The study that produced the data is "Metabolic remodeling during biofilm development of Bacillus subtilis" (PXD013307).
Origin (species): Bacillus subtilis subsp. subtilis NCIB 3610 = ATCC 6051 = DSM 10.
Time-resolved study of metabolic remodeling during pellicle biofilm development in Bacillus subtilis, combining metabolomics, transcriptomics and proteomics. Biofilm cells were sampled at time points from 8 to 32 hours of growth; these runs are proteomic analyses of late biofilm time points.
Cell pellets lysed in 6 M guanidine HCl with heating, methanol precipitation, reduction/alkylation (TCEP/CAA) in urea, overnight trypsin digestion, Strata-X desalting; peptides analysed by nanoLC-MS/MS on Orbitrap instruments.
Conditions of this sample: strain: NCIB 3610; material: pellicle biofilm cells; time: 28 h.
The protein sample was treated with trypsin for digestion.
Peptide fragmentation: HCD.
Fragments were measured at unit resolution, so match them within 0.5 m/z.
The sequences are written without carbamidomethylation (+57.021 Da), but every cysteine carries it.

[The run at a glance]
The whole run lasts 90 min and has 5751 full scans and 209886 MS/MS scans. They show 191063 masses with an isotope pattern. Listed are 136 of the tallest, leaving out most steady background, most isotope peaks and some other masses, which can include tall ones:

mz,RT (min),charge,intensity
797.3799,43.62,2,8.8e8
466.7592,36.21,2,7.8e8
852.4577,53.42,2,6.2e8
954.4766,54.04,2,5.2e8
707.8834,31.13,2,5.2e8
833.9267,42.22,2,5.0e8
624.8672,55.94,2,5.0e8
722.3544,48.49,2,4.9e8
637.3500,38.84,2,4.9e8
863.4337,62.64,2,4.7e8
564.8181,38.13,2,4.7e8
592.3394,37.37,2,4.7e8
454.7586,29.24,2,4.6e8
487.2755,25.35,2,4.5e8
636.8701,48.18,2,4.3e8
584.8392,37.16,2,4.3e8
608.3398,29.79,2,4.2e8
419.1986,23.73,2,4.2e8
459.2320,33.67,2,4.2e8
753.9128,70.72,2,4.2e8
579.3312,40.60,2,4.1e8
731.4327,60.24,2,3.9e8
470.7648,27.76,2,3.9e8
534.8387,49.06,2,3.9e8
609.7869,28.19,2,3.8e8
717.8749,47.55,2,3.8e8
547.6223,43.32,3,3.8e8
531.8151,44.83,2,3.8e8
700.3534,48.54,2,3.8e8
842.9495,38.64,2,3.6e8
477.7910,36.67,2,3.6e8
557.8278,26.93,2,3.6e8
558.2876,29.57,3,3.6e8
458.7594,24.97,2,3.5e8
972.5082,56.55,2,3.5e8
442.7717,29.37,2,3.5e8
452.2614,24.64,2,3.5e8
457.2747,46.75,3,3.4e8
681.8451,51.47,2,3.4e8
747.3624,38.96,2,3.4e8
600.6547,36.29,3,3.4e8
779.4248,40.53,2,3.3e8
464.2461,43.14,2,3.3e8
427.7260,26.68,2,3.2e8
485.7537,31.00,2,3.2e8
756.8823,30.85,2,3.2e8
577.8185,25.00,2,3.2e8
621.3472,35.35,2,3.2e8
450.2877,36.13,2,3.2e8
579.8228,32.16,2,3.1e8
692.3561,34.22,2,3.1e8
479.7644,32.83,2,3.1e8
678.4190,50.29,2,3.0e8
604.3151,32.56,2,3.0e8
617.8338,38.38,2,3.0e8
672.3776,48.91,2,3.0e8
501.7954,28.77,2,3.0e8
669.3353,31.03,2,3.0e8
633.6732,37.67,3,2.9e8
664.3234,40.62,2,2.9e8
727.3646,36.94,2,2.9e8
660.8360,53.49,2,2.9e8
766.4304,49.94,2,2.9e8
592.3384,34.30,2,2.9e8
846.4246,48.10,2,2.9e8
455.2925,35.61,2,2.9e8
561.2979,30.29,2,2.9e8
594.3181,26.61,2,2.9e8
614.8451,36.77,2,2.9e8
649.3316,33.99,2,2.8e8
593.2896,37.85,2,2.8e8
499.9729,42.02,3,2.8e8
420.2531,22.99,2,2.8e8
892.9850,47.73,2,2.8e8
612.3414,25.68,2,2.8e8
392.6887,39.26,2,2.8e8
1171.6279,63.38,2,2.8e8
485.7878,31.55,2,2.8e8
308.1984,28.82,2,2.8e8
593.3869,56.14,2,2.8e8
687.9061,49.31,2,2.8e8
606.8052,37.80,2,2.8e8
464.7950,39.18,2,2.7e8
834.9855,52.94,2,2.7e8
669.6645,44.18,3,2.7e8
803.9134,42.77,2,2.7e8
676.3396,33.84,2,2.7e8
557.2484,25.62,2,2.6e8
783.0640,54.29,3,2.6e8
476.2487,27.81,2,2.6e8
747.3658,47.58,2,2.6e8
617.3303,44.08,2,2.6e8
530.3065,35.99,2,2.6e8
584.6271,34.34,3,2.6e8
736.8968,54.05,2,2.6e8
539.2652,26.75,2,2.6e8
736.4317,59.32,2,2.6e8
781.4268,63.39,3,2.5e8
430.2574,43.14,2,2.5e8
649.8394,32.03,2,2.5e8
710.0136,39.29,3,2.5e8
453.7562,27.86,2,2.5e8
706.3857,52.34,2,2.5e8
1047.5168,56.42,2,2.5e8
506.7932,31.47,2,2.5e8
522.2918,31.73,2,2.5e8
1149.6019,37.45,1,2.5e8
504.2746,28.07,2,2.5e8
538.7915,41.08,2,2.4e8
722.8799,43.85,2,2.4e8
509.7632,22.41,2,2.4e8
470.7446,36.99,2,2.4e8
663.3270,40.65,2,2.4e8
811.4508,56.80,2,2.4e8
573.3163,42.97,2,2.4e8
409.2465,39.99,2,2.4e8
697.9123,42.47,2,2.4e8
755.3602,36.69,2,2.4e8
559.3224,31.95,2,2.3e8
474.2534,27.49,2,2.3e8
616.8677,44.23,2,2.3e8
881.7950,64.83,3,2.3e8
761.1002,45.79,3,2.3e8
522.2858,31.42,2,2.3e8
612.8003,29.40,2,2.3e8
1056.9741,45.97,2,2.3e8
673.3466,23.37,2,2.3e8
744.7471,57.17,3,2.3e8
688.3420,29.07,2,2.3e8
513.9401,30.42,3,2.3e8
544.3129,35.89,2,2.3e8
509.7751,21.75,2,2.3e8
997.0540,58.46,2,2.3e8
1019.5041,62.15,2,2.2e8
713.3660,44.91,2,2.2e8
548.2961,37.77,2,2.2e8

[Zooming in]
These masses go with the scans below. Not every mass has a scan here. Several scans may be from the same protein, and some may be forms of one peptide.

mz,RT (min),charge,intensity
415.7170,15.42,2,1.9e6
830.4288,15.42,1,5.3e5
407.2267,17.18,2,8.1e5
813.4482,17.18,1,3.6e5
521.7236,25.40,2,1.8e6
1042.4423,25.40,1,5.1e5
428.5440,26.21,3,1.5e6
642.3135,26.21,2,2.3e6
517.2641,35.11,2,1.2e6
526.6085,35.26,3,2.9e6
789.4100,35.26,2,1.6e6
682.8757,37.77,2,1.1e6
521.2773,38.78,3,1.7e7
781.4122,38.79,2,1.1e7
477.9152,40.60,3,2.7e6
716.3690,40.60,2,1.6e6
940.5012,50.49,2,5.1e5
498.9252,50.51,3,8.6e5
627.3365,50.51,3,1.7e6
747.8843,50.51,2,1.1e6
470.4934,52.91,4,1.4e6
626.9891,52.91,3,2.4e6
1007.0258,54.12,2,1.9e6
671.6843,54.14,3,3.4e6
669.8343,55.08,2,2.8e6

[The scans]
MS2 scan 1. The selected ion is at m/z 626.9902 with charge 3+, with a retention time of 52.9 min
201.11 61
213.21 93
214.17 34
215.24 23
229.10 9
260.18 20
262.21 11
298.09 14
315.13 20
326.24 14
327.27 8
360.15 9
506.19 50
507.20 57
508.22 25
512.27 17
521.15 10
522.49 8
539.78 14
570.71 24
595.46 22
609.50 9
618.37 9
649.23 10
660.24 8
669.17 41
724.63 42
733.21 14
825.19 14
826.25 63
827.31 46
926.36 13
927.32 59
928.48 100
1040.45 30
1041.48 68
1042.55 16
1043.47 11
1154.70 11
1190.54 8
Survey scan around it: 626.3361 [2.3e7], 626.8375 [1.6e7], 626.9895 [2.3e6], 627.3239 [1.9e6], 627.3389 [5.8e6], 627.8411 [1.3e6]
Ranking:
- DIWQFGELLQHHDLK - 99%
Annotated peaks:
- 201.11: a2
- 229.10: b2
- 260.18: y2
- 512.27: y4
- 595.46: y10++
- 649.23: y5
- 669.17: y11++
- 733.21: y12++
- 826.25: y13++

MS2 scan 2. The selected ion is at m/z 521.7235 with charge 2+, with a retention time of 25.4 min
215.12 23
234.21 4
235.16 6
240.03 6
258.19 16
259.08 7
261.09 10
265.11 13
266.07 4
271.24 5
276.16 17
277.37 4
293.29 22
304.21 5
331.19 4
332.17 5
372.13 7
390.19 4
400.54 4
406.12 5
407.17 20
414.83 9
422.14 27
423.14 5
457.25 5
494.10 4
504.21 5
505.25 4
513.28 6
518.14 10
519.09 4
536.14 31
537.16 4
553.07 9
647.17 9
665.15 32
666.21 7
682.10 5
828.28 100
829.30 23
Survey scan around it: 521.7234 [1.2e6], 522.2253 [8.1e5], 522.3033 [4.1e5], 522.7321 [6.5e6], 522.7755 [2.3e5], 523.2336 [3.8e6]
Ranking:
- DVYEEMEK - 99%
Annotated peaks:
- 215.12: b2
- 258.19: y2-H2O
- 276.16: y2
- 390.19: y3-NH3
- 407.17: y3
- 414.83: y6++
- 518.14: y4-H2O
- 536.14: y4
- 537.16: y4 isotope
- 647.17: y5-H2O
- 665.15: y5
- 666.21: y5 isotope
- 828.28: y6
- 829.30: y6 isotope

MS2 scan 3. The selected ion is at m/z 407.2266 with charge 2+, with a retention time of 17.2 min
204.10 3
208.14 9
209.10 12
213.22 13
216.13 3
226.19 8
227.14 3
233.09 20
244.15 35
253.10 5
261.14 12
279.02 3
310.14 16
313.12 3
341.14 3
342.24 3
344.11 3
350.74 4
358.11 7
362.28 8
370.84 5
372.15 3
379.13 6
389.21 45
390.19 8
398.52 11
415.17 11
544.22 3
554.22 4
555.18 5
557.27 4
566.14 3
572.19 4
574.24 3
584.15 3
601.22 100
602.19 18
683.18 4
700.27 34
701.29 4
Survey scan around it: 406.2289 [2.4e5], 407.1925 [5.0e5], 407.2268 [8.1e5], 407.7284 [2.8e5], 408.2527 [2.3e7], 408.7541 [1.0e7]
Ranking:
- IVGEGNPK - 99%
Annotated peaks:
- 208.14: y4++
- 213.22: b2
- 226.19: y2-H2O
- 244.15: y2
- 341.14: y3-NH3
- 358.11: y3
- 415.17: y4
- 544.22: y5
- 584.15: y6-NH3
- 601.22: y6
- 602.19: y6 isotope
- 700.27: y7
- 701.29: y7 isotope

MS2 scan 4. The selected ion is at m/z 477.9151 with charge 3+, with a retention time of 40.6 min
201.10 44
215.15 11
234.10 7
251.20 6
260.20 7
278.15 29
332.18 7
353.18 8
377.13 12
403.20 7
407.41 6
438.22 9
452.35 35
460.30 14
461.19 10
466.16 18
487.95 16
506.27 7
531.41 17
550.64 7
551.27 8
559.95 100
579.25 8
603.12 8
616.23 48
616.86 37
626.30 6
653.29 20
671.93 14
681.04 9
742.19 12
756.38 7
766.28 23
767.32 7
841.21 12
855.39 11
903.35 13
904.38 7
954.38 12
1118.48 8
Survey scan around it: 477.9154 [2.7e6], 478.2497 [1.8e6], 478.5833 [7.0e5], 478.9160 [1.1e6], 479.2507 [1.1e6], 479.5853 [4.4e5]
Ranking:
- AEIGSAHLFEVMK - 99%
Annotated peaks:
- 201.10: b2
- 260.20: y2-H2O
- 278.15: y2
- 353.18: b4-H2O
- 377.13: y3
- 452.35: y7++
- 487.95: y8++
- 506.27: y4
- 531.41: y9++
- 550.64: y10-H2O++
- 559.95: y10++
- 616.23: y11++
- 653.29: y5
- 671.93: y12-H2O++
- 681.04: y12++
- 766.28: y6
- 767.32: y6 isotope
- 903.35: y7
- 904.38: y7 isotope
- 1118.48: y10

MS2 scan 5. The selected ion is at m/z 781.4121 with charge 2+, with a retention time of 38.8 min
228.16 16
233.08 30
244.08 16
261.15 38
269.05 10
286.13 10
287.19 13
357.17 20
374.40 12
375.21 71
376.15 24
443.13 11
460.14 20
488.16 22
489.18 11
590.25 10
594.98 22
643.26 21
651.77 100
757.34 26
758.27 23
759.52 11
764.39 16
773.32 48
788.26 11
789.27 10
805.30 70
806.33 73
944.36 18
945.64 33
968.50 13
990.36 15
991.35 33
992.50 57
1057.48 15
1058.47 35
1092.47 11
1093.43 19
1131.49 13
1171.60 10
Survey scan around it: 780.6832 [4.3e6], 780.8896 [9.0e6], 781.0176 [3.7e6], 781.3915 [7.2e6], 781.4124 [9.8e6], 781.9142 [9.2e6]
Ranking:
- MENLLRPIYQER - 90%
Annotated peaks:
- 233.08: a2
- 261.15: b2
- 286.13: y2-H2O
- 287.19: y2-NH3
- 357.17: b3-H2O
- 375.21: b3
- 376.15: b3 isotope
- 460.14: a4
- 488.16: b4
- 651.77: y10++
- 757.34: b6
- 773.32: p-NH3++
- 788.26: y6-NH3
- 805.30: y6
- 944.36: y7-NH3
- 1057.48: y8-NH3

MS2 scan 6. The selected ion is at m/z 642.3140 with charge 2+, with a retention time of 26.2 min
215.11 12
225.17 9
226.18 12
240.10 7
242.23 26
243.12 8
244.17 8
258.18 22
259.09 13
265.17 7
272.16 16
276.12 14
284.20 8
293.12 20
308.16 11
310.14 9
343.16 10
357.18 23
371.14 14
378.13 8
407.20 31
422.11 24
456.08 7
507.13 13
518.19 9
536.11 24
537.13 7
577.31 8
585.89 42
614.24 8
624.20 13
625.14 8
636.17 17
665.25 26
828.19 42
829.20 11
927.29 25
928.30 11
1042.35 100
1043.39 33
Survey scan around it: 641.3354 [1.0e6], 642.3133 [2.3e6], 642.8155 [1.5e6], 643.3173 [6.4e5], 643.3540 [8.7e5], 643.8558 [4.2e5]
Against scan 2, this peptide measures about 241.18 Da heavier. The peaks in common include scan 2's y2, y3, y4, y5 and y6. Moved by the same mass: scan 2's b2 to 456.08 (b4 here).
Ranking:
- LKDVYEEMEK - 99%
Annotated peaks:
- 225.17: b2-NH3
- 242.23: b2
- 258.18: y2-H2O
- 276.12: y2
- 310.14: b5++
- 357.18: b3
- 407.20: y3
- 456.08: b4
- 518.19: y4-H2O
- 536.11: y4
- 537.13: y4 isotope
- 585.89: y9++
- 665.25: y5
- 828.19: y6
- 829.20: y6 isotope
- 927.29: y7
- 928.30: y7 isotope
- 1042.35: y8
- 1043.39: y8 isotope

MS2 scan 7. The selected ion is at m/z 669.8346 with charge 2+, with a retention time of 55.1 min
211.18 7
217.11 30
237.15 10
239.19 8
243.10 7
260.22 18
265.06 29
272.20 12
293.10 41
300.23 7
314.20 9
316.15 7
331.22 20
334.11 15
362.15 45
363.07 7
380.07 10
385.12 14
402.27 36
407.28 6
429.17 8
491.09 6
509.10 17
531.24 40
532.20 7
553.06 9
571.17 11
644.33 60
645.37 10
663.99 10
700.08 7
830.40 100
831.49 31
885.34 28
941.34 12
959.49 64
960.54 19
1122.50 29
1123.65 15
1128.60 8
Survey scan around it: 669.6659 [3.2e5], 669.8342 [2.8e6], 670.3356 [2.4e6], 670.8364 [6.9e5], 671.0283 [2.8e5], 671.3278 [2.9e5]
Ranking:
- DTYEWLEAALK - 99%
Annotated peaks:
- 217.11: b2
- 243.10: y2-NH3
- 260.22: y2
- 331.22: y3
- 362.15: b3-H2O
- 380.07: b3
- 385.12: y4-NH3
- 402.27: y4
- 491.09: b4-H2O
- 509.10: b4
- 531.24: y5
- 532.20: y5 isotope
- 644.33: y6
- 645.37: y6 isotope
- 830.40: y7
- 831.49: y7 isotope
- 959.49: y8
- 960.54: y8 isotope
- 1122.50: y9
- 1123.65: y9 isotope

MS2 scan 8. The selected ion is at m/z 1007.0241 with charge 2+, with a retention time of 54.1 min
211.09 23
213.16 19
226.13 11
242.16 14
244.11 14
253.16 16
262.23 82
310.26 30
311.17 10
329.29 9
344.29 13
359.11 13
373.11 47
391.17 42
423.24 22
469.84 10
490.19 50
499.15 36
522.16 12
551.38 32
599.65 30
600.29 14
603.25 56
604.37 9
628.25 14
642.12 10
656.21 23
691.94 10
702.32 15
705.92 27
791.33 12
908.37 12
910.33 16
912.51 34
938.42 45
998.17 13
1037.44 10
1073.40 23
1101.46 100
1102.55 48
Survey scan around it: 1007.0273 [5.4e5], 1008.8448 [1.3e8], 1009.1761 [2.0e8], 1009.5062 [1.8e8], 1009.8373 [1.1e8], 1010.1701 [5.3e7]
Ranking:
- IRNDEYFYPLVLVEDK - 99%
Annotated peaks:
- 242.16: a2
- 244.11: y2-H2O
- 253.16: b2-NH3
- 262.23: y2
- 373.11: y3-H2O
- 391.17: y3
- 490.19: y4
- 499.15: b4
- 551.38: b8++
- 600.29: a5
- 603.25: y5
- 604.37: y5 isotope
- 628.25: b5
- 702.32: y6
- 705.92: b11++
- 791.33: b6
- 910.33: a7
- 912.51: y8
- 938.42: b7
- 998.17: p-H2O++
- 1101.46: b8
- 1102.55: b8 isotope

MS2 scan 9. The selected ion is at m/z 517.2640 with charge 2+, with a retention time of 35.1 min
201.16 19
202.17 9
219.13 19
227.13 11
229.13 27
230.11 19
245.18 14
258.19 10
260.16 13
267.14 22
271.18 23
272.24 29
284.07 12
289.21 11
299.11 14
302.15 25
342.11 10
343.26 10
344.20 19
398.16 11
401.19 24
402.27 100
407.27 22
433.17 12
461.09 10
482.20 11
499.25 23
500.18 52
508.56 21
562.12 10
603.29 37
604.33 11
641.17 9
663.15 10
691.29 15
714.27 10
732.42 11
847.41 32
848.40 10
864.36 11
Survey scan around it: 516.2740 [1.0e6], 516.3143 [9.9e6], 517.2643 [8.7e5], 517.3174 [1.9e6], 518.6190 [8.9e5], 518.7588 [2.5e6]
Ranking:
- DADEPVFIK - 99%
Annotated peaks:
- 260.16: y2
- 284.07: b3-H2O
- 302.15: b3 or y5++
- 407.27: y3
- 500.18: a5
- 603.29: y5
- 604.33: y5 isotope
- 732.42: y6
- 847.41: y7
- 848.40: y7 isotope

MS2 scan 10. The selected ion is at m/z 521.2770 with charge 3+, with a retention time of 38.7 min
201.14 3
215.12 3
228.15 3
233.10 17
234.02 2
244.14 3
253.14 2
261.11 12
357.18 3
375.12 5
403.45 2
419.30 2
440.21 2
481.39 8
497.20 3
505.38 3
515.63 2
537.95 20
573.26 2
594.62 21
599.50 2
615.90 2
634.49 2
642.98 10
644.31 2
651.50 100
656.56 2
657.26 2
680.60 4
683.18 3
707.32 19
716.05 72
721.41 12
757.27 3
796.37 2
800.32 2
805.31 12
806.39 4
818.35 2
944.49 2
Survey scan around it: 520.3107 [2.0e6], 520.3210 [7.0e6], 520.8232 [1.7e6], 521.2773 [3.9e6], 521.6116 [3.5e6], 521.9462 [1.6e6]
The same neutral mass as scan 5, at another charge and at about the same time. The peaks in common include scan 5's b2, b3, b6, y6 and y10++.
Ranking:
- MENLLRPIYQER - 99%
Annotated peaks:
- 233.10: a2
- 261.11: b2
- 375.12: b3
- 403.45: y6++
- 481.39: y7++
- 537.95: y8++
- 594.62: y9++
- 651.50: y10++
- 707.32: y11-NH3++ or y11-H2O++
- 716.05: y11++
- 757.27: b6
- 805.31: y6
- 806.39: y6 isotope

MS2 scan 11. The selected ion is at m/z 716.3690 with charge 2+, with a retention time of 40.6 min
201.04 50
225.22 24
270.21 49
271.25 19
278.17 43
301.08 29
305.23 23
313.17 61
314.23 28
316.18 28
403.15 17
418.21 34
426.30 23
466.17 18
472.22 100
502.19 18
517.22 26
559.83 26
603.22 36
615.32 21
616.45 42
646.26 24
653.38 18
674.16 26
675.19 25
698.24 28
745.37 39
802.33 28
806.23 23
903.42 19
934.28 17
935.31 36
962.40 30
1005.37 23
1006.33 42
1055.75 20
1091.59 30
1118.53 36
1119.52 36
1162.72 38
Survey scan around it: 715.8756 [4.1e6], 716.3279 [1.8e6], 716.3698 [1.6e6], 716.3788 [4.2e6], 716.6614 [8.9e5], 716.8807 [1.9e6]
Same neutral mass as scan 4, in a different charge state and at about the same time. Shared peaks include that scan's b2, y2, y5, y7, y10, y10++ and y11++.
Ranking:
- AEIGSAHLFEVMK - 99%
Annotated peaks:
- 201.04: b2
- 278.17: y2
- 559.83: y10++
- 616.45: y11++
- 653.38: y5
- 903.42: y7
- 1055.75: b10
- 1118.53: y10

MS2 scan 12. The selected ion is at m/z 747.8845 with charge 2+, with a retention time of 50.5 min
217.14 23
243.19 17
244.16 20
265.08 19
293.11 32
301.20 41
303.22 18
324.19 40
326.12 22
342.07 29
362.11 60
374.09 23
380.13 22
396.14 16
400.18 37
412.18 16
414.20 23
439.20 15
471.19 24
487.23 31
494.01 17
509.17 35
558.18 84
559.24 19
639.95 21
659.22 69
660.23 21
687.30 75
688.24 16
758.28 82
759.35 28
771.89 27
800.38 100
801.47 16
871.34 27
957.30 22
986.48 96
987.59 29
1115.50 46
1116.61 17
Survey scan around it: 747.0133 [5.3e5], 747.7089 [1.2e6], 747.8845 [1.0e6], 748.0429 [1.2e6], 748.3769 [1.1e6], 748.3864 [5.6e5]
Relative to scan 7, this peptide measures about 156.10 Da heavier. Recurring here: that scan's b2, b3 and b4. Shifted by that mass: that scan's y3 to 487.23 (y4 here), y4 to 558.18 (y5 here), y5 to 687.30 (y6 here), y6 to 800.38 (y7 here), y7 to 986.48 (y8 here).
Ranking:
- DTYEWLEAALKR - 99%
Annotated peaks:
- 217.14: b2
- 303.22: y2
- 362.11: b3-H2O
- 380.13: b3
- 487.23: y4
- 494.01: y8++
- 509.17: b4
- 558.18: y5
- 559.24: y5 isotope
- 639.95: y10++
- 687.30: y6
- 688.24: y6 isotope
- 800.38: y7
- 801.47: y7 isotope
- 986.48: y8
- 987.59: y8 isotope
- 1115.50: y9
- 1116.61: y9 isotope

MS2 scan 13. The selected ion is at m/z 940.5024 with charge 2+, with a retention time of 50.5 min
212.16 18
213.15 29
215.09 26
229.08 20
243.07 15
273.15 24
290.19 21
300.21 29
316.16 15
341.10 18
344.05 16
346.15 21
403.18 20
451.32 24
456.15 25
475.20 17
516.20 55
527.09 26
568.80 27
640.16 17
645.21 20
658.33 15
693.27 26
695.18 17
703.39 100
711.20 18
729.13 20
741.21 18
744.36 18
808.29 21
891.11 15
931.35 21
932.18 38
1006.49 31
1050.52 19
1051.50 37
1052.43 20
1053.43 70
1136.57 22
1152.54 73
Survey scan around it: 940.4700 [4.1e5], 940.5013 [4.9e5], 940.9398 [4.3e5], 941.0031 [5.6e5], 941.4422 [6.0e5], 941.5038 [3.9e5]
Ranking:
- VLFDRNEYVVELIDR - 99%
Annotated peaks:
- 213.15: b2
- 273.15: y2-NH3
- 290.19: y2
- 403.18: y3
- 475.20: b4
- 516.20: y4
- 568.80: b9++ or y9++
- 645.21: y5
- 703.39: y11++
- 744.36: y6
- 891.11: y14++
- 931.35: p-H2O++
- 1006.49: y8
- 1136.57: b9

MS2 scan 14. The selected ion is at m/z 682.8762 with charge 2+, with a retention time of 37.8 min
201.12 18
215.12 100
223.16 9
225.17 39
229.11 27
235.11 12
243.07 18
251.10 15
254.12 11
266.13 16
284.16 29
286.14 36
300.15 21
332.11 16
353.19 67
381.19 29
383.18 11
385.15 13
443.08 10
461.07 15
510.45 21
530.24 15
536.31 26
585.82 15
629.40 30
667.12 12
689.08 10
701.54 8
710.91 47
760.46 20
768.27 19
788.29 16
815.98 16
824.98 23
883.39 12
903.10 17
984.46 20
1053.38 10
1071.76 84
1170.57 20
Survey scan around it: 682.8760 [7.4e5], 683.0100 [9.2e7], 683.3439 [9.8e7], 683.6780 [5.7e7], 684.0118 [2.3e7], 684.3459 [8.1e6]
Ranking: no confident match

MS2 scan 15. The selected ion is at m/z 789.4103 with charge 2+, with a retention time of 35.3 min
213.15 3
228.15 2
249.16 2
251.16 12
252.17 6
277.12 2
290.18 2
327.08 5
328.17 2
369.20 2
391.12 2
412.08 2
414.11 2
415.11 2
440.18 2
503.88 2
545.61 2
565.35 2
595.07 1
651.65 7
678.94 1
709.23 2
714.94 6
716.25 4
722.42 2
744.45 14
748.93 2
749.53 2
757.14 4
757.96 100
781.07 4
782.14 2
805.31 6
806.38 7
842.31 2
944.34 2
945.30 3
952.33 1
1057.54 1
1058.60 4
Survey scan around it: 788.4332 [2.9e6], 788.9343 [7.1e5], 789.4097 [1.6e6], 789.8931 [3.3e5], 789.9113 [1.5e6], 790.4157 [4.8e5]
Ranking:
- M(ox)ENLLRPIYQER - 90%
Annotated peaks:
- 415.11: y3-NH3
- 651.65: y10++
- 805.31: y6

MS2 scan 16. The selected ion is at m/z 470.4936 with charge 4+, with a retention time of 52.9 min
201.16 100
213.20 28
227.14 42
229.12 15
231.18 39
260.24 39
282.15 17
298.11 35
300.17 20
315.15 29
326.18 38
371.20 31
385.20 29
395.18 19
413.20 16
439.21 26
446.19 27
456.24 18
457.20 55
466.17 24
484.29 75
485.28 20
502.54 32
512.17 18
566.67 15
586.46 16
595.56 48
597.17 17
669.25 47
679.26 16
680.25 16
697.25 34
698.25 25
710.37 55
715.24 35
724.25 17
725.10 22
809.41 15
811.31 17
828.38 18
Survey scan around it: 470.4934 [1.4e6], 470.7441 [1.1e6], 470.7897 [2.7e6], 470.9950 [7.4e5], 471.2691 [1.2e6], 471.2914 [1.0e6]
The same neutral mass as scan 1, in a different charge state and at about the same time. The peaks in common include scan 1's b2, y2, y4, y10++ and y11++.
Ranking:
- DIWQFGELLQHHDLK - 99%
Annotated peaks:
- 201.16: a2
- 229.12: b2
- 260.24: y2
- 446.19: y7++ or y11+++
- 466.17: p-H2O++++
- 502.54: y8++
- 512.17: y4
- 566.67: y9++
- 586.46: y10-H2O++
- 595.56: y10++
- 669.25: y11++

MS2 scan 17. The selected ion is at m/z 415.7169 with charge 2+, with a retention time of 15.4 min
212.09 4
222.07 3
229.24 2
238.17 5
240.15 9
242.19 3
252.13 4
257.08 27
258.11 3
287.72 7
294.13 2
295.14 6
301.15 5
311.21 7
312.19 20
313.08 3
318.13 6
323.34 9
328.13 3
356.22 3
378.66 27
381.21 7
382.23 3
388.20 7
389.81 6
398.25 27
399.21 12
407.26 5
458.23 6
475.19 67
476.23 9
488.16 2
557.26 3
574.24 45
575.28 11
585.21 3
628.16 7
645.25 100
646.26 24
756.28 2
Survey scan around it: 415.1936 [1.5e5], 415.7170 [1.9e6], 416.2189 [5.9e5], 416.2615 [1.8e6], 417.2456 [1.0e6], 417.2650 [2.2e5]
Ranking:
- GQAVYHR - 98%
Annotated peaks:
- 240.15: b3-NH3
- 257.08: b3
- 287.72: y4++
- 294.13: y2-H2O
- 295.14: y2-NH3
- 312.19: y2
- 323.34: y5++
- 328.13: a4
- 356.22: b4
- 458.23: y3-NH3
- 475.19: y3
- 476.23: y3 isotope
- 557.26: y4-NH3
- 574.24: y4
- 575.28: y4 isotope
- 645.25: y5
- 646.26: y5 isotope
- 756.28: y6-NH3

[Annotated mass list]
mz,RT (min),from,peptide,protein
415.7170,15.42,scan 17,GQAVYHR,ygxA
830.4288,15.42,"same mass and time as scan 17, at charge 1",GQAVYHR,ygxA
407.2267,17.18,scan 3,IVGEGNPK,yuzD
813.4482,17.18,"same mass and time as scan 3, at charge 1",IVGEGNPK,yuzD
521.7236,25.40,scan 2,DVYEEMEK,yuzD
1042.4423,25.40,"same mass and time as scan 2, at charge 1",DVYEEMEK,yuzD
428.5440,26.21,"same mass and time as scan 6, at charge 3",LKDVYEEMEK,yuzD
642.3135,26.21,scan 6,LKDVYEEMEK,yuzD
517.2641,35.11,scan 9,DADEPVFIK,ygxA
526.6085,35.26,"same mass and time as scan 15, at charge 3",M(ox)ENLLRPIYQER,ygxA
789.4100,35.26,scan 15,M(ox)ENLLRPIYQER,ygxA
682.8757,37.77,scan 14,no label,-
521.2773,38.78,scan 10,MENLLRPIYQER,ygxA
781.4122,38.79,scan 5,MENLLRPIYQER,ygxA
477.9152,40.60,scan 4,AEIGSAHLFEVMK,ygxA
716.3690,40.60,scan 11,AEIGSAHLFEVMK,ygxA
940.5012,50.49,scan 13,VLFDRNEYVVELIDR,ygxA
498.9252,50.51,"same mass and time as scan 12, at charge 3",DTYEWLEAALKR,yuzD
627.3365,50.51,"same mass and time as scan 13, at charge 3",VLFDRNEYVVELIDR,ygxA
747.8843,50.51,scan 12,DTYEWLEAALKR,yuzD
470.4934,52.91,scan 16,DIWQFGELLQHHDLK,ygxA
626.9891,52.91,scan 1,DIWQFGELLQHHDLK,ygxA
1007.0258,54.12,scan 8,IRNDEYFYPLVLVEDK,yuzD
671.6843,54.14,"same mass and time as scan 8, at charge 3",IRNDEYFYPLVLVEDK,yuzD
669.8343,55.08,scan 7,DTYEWLEAALK,yuzD

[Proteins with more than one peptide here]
- Scans 1, 4, 5, 9, 10, 11, 13, 15, 16 and 17: 6 peptides of Uncharacterized protein YgxA (ygxA, Q04385). These scans cover residues 1-12, 47-55, 95-109, 219-231, 234-248 and 276-282 of its 294 residues.
- Scans 2, 3, 6, 7, 8 and 12: 6 peptides of Putative disulfide oxidoreductase YuzD (yuzD, O32118). These scans cover residues 27-38 and 68-101 of its 108 residues.